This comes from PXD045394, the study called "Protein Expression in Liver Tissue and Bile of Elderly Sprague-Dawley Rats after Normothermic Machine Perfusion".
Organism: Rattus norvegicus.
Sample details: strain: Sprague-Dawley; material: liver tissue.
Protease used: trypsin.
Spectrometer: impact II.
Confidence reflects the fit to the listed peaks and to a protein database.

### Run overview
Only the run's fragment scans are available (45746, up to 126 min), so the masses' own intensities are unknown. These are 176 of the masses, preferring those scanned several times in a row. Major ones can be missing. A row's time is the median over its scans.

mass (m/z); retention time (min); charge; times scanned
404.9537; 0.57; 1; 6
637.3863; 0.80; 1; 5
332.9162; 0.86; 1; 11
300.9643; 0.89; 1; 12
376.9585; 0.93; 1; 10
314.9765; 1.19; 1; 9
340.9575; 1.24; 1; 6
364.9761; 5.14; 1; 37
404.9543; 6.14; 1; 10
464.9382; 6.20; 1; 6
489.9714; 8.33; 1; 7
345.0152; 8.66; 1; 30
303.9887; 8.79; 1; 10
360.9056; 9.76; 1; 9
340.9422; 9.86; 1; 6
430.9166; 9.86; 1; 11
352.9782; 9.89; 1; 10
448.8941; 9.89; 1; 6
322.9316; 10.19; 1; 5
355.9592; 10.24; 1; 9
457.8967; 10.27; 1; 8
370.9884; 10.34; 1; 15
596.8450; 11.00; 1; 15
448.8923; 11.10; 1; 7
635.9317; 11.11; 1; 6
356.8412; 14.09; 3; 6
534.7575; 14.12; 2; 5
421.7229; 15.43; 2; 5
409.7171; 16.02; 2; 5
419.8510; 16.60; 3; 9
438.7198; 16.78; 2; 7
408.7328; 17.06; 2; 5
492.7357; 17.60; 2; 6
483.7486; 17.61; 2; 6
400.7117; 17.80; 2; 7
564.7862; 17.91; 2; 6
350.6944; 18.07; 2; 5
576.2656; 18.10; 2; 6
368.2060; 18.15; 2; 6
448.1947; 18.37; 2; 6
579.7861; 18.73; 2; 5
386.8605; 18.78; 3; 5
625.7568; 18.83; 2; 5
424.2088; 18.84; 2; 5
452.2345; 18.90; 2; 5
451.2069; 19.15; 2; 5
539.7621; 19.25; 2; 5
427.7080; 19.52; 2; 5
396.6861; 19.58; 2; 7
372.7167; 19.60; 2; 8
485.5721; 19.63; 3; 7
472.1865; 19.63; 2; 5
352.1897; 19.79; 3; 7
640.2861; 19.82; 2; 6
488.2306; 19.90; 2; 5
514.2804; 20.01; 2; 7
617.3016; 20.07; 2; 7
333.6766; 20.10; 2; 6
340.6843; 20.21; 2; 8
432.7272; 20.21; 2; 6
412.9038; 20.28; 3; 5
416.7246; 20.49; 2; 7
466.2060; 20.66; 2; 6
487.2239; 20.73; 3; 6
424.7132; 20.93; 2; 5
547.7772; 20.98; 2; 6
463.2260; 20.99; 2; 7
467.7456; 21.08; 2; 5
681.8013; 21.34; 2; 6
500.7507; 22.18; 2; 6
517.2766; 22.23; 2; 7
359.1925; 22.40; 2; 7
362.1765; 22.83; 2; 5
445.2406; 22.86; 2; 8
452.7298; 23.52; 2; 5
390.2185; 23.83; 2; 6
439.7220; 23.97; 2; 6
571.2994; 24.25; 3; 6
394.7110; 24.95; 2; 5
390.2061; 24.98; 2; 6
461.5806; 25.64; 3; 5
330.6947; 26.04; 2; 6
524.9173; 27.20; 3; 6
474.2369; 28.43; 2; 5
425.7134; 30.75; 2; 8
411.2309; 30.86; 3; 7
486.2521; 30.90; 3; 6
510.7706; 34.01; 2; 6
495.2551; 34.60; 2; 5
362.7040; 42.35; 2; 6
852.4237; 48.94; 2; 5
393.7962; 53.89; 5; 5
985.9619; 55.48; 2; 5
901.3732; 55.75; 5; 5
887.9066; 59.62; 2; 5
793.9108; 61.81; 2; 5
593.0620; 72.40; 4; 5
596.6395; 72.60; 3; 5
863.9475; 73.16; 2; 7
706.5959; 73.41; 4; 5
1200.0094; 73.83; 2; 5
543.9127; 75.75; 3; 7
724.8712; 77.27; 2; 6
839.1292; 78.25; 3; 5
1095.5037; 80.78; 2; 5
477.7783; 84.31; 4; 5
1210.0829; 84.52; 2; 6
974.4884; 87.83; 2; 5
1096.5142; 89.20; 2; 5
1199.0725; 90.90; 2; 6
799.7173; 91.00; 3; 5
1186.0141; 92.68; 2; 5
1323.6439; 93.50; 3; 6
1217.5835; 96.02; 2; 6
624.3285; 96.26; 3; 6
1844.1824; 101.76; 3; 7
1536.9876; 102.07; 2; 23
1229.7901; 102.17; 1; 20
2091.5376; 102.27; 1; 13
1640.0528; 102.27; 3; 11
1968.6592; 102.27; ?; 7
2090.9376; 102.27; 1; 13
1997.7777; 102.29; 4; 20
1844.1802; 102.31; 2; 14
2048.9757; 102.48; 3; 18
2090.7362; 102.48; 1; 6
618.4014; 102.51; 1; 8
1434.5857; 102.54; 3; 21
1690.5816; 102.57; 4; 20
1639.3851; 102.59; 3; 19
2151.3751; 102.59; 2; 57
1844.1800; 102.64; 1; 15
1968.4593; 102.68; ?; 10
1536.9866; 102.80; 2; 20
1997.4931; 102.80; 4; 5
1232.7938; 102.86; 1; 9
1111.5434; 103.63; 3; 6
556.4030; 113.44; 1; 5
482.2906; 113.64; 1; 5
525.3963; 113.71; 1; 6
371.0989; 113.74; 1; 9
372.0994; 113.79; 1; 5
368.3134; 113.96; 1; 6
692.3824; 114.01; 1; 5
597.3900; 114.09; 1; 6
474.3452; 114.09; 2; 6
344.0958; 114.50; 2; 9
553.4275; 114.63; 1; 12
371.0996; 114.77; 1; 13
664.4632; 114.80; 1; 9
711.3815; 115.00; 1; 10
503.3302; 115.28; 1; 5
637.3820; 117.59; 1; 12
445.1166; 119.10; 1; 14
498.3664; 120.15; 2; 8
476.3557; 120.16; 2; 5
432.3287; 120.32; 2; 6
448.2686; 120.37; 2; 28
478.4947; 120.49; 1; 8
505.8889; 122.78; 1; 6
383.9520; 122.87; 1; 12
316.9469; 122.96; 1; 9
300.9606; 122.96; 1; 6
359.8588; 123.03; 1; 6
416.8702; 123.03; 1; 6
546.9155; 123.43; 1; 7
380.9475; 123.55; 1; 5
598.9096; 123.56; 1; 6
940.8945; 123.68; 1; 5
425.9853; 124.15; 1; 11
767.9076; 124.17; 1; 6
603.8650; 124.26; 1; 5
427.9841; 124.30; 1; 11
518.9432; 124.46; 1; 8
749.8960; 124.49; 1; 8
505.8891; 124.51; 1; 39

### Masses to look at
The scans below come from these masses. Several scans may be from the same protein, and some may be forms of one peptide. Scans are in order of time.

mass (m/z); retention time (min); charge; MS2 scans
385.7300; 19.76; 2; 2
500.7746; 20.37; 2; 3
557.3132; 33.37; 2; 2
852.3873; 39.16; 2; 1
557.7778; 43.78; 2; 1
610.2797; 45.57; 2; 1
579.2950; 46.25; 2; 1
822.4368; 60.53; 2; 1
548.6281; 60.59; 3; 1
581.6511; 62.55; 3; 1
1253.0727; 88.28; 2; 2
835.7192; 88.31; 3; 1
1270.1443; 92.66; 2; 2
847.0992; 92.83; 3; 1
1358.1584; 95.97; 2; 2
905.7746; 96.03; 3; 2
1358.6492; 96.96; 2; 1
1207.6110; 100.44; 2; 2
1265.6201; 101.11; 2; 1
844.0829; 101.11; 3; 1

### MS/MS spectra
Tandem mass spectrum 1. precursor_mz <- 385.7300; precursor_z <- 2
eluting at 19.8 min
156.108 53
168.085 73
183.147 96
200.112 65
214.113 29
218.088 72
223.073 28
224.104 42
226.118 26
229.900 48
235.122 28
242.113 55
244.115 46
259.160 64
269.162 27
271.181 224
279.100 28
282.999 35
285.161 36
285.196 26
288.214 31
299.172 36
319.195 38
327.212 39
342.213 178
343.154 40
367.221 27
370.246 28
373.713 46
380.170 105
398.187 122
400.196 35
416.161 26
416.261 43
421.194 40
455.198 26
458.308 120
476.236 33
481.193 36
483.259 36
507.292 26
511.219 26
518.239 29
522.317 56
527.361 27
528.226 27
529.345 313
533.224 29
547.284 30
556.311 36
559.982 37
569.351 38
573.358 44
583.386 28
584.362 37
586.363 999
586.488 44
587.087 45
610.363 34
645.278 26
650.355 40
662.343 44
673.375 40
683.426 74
Fragment assignments:
y6+	586.363
y5+	529.345
y7++	342.213
y4+	458.308
y7+	683.426
b3+	242.113
b3-H2O+	224.104
GAAV internal	299.172
b6+	483.259
y3-NH3+	370.246
PGA internal	226.118
Best match: SPGAAVLR
Estimated confidence: 98%

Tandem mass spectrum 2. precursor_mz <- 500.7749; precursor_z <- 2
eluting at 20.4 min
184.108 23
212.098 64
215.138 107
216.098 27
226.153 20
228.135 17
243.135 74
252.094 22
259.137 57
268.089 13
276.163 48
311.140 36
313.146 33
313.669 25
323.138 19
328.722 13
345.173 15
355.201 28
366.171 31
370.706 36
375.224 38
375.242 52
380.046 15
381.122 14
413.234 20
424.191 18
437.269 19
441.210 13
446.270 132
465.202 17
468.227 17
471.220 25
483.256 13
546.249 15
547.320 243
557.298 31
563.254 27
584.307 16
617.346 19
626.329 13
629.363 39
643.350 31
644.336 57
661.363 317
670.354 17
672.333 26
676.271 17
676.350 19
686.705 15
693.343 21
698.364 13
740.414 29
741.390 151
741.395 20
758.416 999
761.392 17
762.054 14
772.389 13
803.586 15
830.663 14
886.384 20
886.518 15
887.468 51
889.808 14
Fragment assignments:
y7+	758.416
y6+	661.363
y5+	547.320
y7-NH3+	741.390
y4+	446.270
a2+	215.138
b2+	243.135
y6-NH3+	644.336
y2-NH3+	259.137
y3+	375.242
y8+	887.468
y2+	276.163
y7-H2O++	370.706
y6-H2O+	643.350
y7-H2O+	740.414
NT internal	216.098
PNTAVT internal	584.307
PNTAV internal	483.256
Best match: IEPNTAVTR
Estimated confidence: 99%

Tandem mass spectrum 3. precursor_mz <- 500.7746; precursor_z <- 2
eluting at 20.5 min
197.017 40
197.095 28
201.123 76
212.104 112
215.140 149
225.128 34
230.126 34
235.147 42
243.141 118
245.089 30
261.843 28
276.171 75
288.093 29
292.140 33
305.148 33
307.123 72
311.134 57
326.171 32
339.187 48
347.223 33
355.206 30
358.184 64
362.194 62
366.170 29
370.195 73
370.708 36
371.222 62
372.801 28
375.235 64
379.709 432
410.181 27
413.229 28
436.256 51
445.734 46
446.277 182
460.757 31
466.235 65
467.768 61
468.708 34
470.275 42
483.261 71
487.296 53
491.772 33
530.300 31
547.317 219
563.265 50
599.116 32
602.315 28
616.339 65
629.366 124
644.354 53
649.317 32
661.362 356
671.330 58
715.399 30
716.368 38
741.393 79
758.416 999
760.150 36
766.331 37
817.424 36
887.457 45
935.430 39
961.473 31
Same precursor as scan 2 and at about the same time. The peaks in common include that scan's y2+, y3+, y4+, y5+, y6+, y7+ and y8+.
Fragment assignments:
y7+	758.416
y7++	379.709
y6+	661.362
y5+	547.317
y4+	446.277
a2+	215.140
PN internal	212.104
y7-NH3+	741.393
VT internal	201.123
y2+	276.171
y3+	375.235
y8+	887.457
y7-H2O++	370.708
b2-H2O+	225.128
p-H2O++	491.772
y5-NH3+	530.300
Best match: IEPNTAVTR
Estimated confidence: 99%

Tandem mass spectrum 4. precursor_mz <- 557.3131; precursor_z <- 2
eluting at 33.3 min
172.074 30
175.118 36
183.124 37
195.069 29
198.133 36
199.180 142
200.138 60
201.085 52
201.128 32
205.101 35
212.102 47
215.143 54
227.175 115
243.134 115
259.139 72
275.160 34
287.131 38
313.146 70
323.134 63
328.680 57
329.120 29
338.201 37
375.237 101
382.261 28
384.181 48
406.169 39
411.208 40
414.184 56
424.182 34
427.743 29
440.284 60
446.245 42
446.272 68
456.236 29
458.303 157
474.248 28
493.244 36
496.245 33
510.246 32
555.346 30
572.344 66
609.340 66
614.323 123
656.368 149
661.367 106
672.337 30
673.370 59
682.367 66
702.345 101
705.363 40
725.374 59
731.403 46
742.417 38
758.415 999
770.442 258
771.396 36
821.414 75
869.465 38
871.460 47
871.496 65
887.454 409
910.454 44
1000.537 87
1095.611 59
Against scan 2, this peptide measures about 113.08 Da heavier. Recurring here: that scan's y3+, y4+, y6+, y7+ and y8+.
Fragment assignments:
y7+	758.415
y8+	887.454
a2+	199.180
b2+	227.175
IE internal	243.134
y6+	661.367
y3+	375.237
y9+	1000.537
y2-NH3+	259.139
y4+	446.272
PN internal	212.102
y8-H2O+	869.465
b3-H2O+	338.201
y1+	175.118
Best match: LIEPNTAVTR
Estimated confidence: 99%

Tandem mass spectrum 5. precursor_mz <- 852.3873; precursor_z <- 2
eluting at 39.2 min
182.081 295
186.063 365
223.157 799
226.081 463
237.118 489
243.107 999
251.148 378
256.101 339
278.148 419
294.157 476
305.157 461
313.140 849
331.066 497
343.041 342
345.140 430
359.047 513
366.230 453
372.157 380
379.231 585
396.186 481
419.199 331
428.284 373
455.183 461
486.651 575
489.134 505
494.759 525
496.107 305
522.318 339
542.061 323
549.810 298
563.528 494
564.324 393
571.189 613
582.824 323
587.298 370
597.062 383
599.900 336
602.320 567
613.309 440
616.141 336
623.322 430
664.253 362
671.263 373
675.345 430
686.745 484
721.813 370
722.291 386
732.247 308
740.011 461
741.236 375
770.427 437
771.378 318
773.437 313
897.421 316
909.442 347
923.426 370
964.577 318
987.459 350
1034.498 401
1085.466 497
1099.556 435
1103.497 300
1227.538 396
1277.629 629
Fragment assignments: none
Best match: unassigned

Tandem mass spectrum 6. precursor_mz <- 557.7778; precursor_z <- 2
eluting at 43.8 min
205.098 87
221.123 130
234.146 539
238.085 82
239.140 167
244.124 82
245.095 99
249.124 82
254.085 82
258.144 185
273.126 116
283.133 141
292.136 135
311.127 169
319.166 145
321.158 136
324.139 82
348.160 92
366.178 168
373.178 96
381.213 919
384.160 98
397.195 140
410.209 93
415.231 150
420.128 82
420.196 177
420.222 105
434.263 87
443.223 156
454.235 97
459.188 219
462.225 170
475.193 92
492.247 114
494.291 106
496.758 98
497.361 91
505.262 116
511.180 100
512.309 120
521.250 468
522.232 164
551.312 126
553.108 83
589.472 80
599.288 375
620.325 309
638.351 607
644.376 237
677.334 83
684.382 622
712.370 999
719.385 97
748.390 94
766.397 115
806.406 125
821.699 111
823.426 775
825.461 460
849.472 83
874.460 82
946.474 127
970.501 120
Fragment assignments:
y3+	381.213
y8+	823.426
y6+	638.351
y2+	234.146
SGI internal	258.144
y5+	551.312
y8-NH3+	806.406
y9+	970.501
y10-H2O++	505.262
y7+	766.397
y4+	494.291
y7-H2O+	748.390
Best match: SGFGQSGIFSK
Estimated confidence: 99%

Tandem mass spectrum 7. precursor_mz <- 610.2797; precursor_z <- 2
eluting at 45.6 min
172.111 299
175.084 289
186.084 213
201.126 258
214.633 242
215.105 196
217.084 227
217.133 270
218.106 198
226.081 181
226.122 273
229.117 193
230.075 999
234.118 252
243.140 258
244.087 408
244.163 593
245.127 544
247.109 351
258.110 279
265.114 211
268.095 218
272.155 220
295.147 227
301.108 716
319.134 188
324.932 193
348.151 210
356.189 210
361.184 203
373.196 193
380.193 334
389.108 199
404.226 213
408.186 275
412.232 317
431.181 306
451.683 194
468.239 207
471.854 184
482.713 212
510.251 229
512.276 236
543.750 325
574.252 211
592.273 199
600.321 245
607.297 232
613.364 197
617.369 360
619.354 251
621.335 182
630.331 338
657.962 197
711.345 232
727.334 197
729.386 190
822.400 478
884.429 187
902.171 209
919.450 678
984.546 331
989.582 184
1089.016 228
Fragment assignments:
b3+	230.075
b4+	301.108
y7+	919.450
y6+	822.400
y4+	512.276
Best match: DGGAPFYTTYK
Estimated confidence: 60%

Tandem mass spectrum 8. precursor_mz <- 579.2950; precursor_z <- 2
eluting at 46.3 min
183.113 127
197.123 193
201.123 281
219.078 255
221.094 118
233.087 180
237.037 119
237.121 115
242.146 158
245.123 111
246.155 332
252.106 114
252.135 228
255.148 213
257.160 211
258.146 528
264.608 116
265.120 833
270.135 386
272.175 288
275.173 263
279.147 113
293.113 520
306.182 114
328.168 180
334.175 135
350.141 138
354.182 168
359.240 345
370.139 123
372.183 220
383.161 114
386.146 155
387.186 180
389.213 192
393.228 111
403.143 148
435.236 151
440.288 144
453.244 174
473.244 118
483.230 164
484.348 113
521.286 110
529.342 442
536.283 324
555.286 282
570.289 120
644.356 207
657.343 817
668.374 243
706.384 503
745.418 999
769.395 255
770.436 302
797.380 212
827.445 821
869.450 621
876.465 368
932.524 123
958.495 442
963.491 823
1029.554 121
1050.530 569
Fragment assignments:
y7+	827.445
y5+	657.343
y8+	958.495
y6+	770.436
y2+	272.175
y2-NH3+	255.148
b5-H2O+	483.230
p-H2O++	570.289
Best match: QAMGLWAQPR
Estimated confidence: 99%

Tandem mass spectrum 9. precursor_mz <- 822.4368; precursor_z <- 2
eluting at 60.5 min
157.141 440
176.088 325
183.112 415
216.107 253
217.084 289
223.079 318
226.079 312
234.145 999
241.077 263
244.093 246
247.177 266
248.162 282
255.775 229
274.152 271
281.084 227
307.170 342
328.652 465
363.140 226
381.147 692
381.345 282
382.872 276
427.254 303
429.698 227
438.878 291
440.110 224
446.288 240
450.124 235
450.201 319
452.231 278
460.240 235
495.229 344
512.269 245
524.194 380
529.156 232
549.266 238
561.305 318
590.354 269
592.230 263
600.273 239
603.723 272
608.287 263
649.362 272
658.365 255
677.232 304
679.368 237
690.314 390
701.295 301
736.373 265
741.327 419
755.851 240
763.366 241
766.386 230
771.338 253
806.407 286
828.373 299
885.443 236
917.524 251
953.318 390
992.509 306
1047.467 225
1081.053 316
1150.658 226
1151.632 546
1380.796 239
Fragment assignments:
y2+	234.145
b4+	381.147
y6+	590.354
b6+	608.287
b7+	771.338
b4-H2O+	363.140
y11+	1150.658
Best match: AGHDINYVALSGVLSK
Estimated confidence: 50%

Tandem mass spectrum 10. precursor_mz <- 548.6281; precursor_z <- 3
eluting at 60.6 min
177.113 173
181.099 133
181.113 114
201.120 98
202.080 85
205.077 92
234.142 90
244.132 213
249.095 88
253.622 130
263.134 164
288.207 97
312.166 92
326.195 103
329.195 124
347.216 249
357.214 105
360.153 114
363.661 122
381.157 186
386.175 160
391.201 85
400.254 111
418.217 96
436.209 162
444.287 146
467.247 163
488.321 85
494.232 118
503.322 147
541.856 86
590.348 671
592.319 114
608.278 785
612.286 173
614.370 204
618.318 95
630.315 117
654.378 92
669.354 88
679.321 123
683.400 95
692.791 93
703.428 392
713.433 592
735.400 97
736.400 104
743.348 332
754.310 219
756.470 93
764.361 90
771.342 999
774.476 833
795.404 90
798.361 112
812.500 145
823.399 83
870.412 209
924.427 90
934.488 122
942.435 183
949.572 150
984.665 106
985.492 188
Fragment assignments:
b7+	771.342
y8+	774.476
b6+	608.278
y6+	590.348
y7+	703.428
a7+	743.348
b7-NH3+	754.310
b8+	870.412
b4+	381.157
b7++	386.175
y5+	503.322
b5+	494.232
LSGV internal	357.214
y8-H2O+	756.470
y2+	234.142
b9-NH3+	924.427
Best match: AGHDINYVALSGVLSK
Estimated confidence: 99%

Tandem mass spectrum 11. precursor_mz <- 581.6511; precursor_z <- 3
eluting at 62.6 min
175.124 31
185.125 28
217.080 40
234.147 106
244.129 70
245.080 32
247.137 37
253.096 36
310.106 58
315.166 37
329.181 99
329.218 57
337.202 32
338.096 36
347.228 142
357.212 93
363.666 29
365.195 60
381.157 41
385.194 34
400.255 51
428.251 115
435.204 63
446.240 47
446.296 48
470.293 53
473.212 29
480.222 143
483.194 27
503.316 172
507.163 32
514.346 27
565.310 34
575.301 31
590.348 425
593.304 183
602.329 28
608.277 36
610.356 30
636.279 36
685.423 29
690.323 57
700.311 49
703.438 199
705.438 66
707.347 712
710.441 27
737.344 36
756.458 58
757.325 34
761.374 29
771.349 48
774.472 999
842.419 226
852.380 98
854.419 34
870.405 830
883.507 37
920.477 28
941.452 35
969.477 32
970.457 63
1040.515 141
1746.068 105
Against scan 10, this peptide measures about 99.07 Da heavier. Shared peaks include that scan's y2+, y5+, y6+, y7+ and y8+. Shifted by that mass: that scan's b4+ to 480.222 (b5+ here), b5+ to 593.304 (b6+ here), b6+ to 707.347 (b7+ here), b7+ to 870.405 (b8+ here), b8+ to 969.477 (b9+ here).
Fragment assignments:
y8+	774.472
b8+	870.405
b7+	707.347
y6+	590.348
a8+	842.419
y7+	703.438
b6+	593.304
y5+	503.316
b5+	480.222
y3+	347.228
b10+	1040.515
y2+	234.147
ALSG internal	329.181
LSGV internal	357.212
SGV internal	244.129
b4+	365.195
y8-H2O+	756.458
y3-H2O+	329.218
b7-NH3+	690.323
y4+	446.296
a6+	565.310
b9+	969.477
b6-H2O+	575.301
y7-H2O+	685.423
Best match: VAGHDINYVALSGVLSK
Estimated confidence: 99%

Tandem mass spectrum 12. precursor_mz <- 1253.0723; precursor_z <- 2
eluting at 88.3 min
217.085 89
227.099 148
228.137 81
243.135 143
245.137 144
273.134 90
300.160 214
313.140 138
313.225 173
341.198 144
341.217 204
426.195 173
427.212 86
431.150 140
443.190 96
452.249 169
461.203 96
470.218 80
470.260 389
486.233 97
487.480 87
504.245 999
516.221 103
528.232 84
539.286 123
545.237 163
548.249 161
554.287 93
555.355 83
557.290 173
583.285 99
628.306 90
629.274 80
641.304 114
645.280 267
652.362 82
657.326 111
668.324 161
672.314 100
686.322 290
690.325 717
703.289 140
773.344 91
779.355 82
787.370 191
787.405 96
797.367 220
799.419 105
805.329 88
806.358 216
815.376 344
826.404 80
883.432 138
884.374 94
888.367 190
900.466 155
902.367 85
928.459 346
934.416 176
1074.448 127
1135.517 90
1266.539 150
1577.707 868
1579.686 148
Fragment assignments:
y4+	504.245
y13+	1577.707
y5+	690.325
b5+	470.260
b9+	928.459
b8+	815.376
b8-H2O+	797.367
b4+	341.217
a4+	313.225
b6+	557.290
b5-H2O+	452.249
b7-H2O+	668.324
a9+	900.466
LE internal	243.135
y18-NH3++	1074.448
b6-H2O+	539.286
y5-H2O+	672.314
y4-H2O+	486.233
MSIE internal	461.203
b3+	228.137
Best match: GLGLESEELPSQMSIEDWPEMK
Estimated confidence: 90%

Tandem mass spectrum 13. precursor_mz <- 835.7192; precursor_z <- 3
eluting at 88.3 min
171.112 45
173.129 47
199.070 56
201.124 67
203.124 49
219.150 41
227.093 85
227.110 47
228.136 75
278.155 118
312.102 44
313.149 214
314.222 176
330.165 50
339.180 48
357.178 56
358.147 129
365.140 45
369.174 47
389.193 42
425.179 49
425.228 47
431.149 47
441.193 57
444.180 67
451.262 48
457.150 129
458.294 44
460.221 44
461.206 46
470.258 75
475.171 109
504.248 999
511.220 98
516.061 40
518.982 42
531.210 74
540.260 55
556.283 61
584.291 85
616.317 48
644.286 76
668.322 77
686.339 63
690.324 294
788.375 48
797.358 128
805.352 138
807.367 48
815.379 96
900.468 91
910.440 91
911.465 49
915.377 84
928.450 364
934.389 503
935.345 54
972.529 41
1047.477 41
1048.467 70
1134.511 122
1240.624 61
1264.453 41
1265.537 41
The same neutral mass as scan 12, in a different charge state and at about the same time. Shared peaks include scan 12's b3+, b5+, b8+, b9+, y4+ and y5+.
Fragment assignments:
y4+	504.248
y7+	934.389
b9+	928.450
y5+	690.324
PSQ internal	313.149
y6+	805.352
b8-H2O+	797.358
y9+	1134.511
y2+	278.155
b8+	815.379
b9-H2O+	910.440
a9+	900.468
b7-H2O+	668.322
b5+	470.258
b3+	228.136
SI internal	201.124
b7+	686.339
b12+	1240.624
LES internal	330.165
SI-CO internal	173.129
MSIE internal	461.206
b2+	171.112
QMSI internal	460.221
y8+	1047.477
y10+	1265.537
Best match: GLGLESEELPSQMSIEDWPEMK
Estimated confidence: 99%

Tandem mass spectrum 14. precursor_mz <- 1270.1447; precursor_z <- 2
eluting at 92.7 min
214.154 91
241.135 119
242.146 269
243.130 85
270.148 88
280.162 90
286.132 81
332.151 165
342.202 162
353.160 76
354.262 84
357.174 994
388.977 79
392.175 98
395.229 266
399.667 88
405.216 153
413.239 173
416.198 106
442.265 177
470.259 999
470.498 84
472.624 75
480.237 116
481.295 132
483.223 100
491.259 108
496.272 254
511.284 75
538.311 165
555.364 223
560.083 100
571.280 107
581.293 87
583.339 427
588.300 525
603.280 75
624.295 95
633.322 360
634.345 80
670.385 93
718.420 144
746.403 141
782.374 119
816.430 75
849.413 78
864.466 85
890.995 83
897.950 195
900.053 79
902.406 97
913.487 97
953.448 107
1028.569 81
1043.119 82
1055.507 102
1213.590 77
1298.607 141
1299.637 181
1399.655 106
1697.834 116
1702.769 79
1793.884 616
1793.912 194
Fragment assignments:
b5+	470.259
DIAG internal	357.174
y17+	1793.884
b6+	583.339
IAG internal	242.146
b4-H2O+	395.229
PPVTT internal	496.272
a5+	442.265
b4+	413.239
b3+	342.202
y12+	1298.607
b7+	746.403
y9+	953.448
y13+	1399.655
y20-NH3++	1055.507
y5+	581.293
y23++	1213.590
Best match: IDIAGIYPPVTTPFTATAEVDYGK
Estimated confidence: 90%

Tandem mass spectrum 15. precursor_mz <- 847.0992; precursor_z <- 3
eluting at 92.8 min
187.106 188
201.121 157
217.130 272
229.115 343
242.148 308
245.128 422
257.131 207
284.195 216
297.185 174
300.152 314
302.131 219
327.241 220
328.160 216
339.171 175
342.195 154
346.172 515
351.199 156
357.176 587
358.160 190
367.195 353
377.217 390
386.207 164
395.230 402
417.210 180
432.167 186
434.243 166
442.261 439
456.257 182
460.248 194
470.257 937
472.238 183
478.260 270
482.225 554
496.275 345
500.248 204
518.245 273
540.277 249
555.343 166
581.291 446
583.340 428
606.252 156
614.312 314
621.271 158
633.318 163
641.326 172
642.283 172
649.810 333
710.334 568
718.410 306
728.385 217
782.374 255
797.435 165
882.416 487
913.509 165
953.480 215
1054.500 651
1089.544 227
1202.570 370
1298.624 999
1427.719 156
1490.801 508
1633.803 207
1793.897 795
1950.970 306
The same neutral mass as scan 14, at another charge and at about the same time. Recurring here: scan 14's b5+, b6+, y5+, y12+ and y17+.
Fragment assignments:
y12+	1298.624
b5+	470.257
y17+	1793.897
y10+	1054.500
DIAG internal	357.176
y6+	710.334
y4+	482.225
TPF internal	346.172
y8+	882.416
y5+	581.291
a5+	442.261
b6+	583.340
b4-H2O+	395.230
y3+	367.195
PPVTT internal	496.275
b2+	229.115
y12++	649.810
DIA internal	300.152
IAG internal	242.148
TAE internal	302.131
b7-H2O+	728.385
y2-NH3+	187.106
PFTA internal	417.210
a6+	555.343
a2+	201.121
Best match: IDIAGIYPPVTTPFTATAEVDYGK
Estimated confidence: 90%

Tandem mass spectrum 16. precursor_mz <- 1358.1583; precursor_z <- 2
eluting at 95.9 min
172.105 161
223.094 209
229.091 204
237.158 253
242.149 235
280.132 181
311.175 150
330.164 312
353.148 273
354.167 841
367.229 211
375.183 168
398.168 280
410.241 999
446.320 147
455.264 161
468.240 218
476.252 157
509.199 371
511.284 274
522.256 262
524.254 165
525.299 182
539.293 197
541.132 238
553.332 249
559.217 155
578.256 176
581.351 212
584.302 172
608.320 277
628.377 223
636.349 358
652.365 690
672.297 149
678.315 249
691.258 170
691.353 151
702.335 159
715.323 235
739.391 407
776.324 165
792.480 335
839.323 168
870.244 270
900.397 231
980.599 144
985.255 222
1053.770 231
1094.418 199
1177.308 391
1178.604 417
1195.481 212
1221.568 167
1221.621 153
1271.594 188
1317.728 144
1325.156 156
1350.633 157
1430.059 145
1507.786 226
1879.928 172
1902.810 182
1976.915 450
Fragment assignments:
b4+	410.241
b6+	652.365
y17+	1976.915
b7+	739.391
ELS internal	330.164
a5+	511.284
b5-NH3+	522.256
b5+	539.293
y10+	1221.621
y6-H2O+	672.297
Best match: APLQELSPSEEEALRLDFSNNGWL
Estimated confidence: 60%

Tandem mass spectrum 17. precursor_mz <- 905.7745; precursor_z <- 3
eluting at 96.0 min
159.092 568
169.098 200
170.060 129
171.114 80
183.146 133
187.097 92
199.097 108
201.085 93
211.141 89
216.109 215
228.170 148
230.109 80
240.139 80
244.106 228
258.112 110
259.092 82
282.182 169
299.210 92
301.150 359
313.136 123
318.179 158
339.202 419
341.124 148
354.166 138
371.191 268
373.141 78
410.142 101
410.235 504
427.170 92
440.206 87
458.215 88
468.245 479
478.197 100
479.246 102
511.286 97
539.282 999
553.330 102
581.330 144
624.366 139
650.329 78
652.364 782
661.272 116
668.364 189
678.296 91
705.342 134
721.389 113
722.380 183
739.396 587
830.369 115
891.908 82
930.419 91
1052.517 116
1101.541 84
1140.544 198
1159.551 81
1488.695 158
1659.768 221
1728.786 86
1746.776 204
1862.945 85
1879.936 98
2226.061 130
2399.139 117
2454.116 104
Fragment assignments:
b5+	539.282
b6+	652.364
b7+	739.396
immonium W	159.092
b4+	410.235
PLQE internal	468.245
PLQ internal	339.202
LQE internal	371.191
b2+	169.098
PLQELS internal	668.364
b7-NH3+	722.380
b3+	282.182
y2+	318.179
PLQEL internal	581.330
a6+	624.366
b10+	1052.517
b7-H2O+	721.389
a5+	511.286
Best match: APLQELSPSEEEALRLDFSNNGWL
Estimated confidence: 90%

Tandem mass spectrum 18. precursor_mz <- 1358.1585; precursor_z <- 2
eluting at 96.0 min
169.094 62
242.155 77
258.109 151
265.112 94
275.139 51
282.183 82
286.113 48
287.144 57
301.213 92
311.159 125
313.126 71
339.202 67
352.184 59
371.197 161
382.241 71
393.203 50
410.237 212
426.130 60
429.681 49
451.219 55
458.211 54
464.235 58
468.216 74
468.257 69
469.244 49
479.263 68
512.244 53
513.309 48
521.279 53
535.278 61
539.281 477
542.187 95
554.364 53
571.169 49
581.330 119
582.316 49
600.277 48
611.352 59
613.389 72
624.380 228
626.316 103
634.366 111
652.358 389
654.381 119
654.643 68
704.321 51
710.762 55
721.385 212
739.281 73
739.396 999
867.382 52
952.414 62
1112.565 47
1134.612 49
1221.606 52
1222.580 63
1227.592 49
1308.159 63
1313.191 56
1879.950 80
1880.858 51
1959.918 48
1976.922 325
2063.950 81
The same neutral mass as scan 17, in a different charge state and at about the same time. Recurring here: scan 17's b2+, b3+, b4+, b5+, b6+ and b7+.
Fragment assignments:
b7+	739.396
b5+	539.281
b6+	652.358
y17+	1976.922
b4+	410.237
b7-H2O+	721.385
QE internal	258.109
PLQEL internal	581.330
b3+	282.183
y18+	2063.950
a4+	382.241
PLQ internal	339.202
b2+	169.094
y8+	952.414
b5-H2O+	521.279
y10+	1221.606
y17-NH3+	1959.918
NNG internal	286.113
Best match: APLQELSPSEEEALRLDFSNNGWL
Estimated confidence: 90%

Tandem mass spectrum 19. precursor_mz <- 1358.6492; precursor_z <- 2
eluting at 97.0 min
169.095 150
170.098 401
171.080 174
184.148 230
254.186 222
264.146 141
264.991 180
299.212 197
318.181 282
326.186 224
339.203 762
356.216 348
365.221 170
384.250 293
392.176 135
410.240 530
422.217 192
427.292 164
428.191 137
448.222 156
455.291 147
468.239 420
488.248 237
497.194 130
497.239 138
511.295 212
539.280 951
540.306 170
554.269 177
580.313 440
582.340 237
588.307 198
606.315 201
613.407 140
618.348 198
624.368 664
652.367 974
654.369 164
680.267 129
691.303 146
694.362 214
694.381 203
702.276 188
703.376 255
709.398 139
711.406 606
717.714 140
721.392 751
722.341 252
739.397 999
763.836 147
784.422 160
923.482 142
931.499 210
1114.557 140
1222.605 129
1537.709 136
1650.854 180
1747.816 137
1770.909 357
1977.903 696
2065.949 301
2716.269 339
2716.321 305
Relative to scan 18, this peptide measures about 0.98 Da heavier. The peaks in common include that scan's b2+, b4+, b5+, b6+ and b7+. Shifted by that mass: scan 18's y17+ to 1977.903.
Fragment assignments:
b7+	739.397
b6+	652.367
b5+	539.280
PLQ internal	339.203
b7-H2O+	721.392
y17+	1977.903
a6+	624.368
a7+	711.406
b4+	410.240
p+	2716.321
y2+	318.181
a3+	254.186
b2+	169.095
y6+	691.303
b9+	923.482
Best match: APLQELSPSEEEALRLDFSNN(deam)GWL
Estimated confidence: 70%
Other contenders: APLQELSPSEEEALRLDFSN(deam)NGWL (15%)

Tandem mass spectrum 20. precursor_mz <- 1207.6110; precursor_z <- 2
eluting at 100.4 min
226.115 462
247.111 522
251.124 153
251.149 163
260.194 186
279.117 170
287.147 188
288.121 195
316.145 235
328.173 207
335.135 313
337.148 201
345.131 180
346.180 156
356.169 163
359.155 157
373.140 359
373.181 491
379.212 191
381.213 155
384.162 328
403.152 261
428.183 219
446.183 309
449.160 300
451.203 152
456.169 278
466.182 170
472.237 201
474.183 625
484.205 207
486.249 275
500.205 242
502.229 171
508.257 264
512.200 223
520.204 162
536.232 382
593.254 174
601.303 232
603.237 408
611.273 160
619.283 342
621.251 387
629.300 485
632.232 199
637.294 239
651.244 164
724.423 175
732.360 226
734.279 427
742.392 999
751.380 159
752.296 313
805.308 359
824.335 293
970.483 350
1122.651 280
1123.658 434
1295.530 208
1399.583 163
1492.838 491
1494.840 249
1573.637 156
Fragment assignments:
b5+	474.183
y13+	1492.838
b7-H2O+	734.279
b6-H2O+	603.237
b6+	621.251
b8-H2O+	805.308
b7+	752.296
y9+	1122.651
b5-H2O+	456.169
PQFYT internal	637.294
b3+	288.121
y2+	260.194
a6+	593.254
EPQF internal	502.229
Best match: TADGEFMAVGAIEPQFYTLLLK
Estimated confidence: 90%

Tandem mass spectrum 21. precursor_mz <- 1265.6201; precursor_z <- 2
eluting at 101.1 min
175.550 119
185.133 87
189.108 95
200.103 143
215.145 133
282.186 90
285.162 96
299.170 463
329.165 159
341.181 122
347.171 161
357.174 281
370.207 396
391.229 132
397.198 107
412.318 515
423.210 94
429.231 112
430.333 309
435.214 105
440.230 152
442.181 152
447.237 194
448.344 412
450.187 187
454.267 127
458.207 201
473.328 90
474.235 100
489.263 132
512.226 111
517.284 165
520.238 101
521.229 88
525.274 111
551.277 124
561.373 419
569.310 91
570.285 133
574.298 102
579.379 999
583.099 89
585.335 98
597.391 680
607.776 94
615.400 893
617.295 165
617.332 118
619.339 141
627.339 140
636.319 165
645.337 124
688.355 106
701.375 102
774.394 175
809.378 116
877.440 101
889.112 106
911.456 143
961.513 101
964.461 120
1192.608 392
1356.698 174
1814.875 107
Fragment assignments:
b3+	299.170
b4+	370.207
y10+	1192.608
y5+	636.319
b5+	517.284
y7+	911.456
y4+	489.263
b7+	645.337
y16+	1814.875
b6+	574.298
Best match: AVQAFGAAGLSSDYPLAQFFGWAR
Estimated confidence: 90%

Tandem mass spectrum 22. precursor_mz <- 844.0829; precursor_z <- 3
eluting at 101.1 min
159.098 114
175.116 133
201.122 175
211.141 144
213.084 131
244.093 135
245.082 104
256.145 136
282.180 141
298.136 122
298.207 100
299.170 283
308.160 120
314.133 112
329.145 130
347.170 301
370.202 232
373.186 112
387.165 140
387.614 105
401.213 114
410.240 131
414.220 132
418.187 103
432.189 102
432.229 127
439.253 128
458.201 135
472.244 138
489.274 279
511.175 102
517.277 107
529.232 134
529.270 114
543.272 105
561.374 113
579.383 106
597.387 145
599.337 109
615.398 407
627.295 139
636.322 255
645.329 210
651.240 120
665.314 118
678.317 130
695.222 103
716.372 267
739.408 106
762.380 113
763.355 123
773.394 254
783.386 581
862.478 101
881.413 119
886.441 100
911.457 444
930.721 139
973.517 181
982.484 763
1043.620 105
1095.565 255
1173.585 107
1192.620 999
Same neutral mass as scan 21, in a different charge state and at about the same time. Shared peaks include scan 21's b3+, b4+, b5+, b7+, y5+, y7+ and y10+.
Fragment assignments:
y10+	1192.620
y8+	982.484
y6+	783.386
y7+	911.457
QAF internal	347.170
b3+	299.170
b8+	716.372
y5+	636.322
y9+	1095.565
b9+	773.394
b4+	370.202
b7+	645.329
b11+	973.517
LS internal	201.122
PL internal	211.141
PLA internal	282.180
y1+	175.116
y3-H2O+	414.220
PLAQ internal	410.240
y3+	432.229
b5+	517.277
Best match: AVQAFGAAGLSSDYPLAQFFGWAR
Estimated confidence: 99%

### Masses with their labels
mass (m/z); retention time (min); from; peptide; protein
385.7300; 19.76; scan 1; SPGAAVLR; Amacr
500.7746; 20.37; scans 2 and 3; IEPNTAVTR; Hoga1
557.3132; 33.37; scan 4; LIEPNTAVTR; Hoga1
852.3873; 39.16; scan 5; unknown; -
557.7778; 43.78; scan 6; SGFGQSGIFSK; Amacr
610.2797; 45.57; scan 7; DGGAPFYTTYK (uncertain); Amacr, if the peptide is right
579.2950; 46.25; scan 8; QAMGLWAQPR; Amacr
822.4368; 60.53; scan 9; AGHDINYVALSGVLSK (only a guess); Amacr, if the peptide is right
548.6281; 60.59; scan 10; AGHDINYVALSGVLSK; Amacr
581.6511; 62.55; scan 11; VAGHDINYVALSGVLSK; Amacr
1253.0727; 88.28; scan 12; GLGLESEELPSQMSIEDWPEMK; Amacr
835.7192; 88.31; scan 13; GLGLESEELPSQMSIEDWPEMK; Amacr
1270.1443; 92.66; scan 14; IDIAGIYPPVTTPFTATAEVDYGK; Hoga1
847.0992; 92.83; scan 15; IDIAGIYPPVTTPFTATAEVDYGK; Hoga1
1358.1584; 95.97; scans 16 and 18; APLQELSPSEEEALRLDFSNNGWL; Hoga1
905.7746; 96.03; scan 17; APLQELSPSEEEALRLDFSNNGWL; Hoga1
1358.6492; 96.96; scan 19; APLQELSPSEEEALRLDFSNN(deam)GWL (site uncertain); Hoga1
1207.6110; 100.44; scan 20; TADGEFMAVGAIEPQFYTLLLK; Amacr
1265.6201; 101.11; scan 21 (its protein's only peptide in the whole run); AVQAFGAAGLSSDYPLAQFFGWAR; Acad10 (rests on one peptide)
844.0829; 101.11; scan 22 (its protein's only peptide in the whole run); AVQAFGAAGLSSDYPLAQFFGWAR; Acad10 (rests on one peptide)

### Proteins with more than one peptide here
- Scans 1, 6, 8, 10, 11, 12, 13 and 20: 7 peptides of Alpha-methylacyl-CoA racemase (Amacr, P70473). These scans cover residues 60-67, 108-135, 199-208 and 225-268 of its 382 residues. Scans 7 and 9 may belong here too.
- Scans 2, 3, 4, 14, 15, 17, 18 and 19: 4 peptides of 4-hydroxy-2-oxoglutarate aldolase, mitochondrial (Hoga1, A6JHA2). These scans cover residues 27-50, 266-275 and 298-321 of its 321 residues. Scan 16 may belong here too.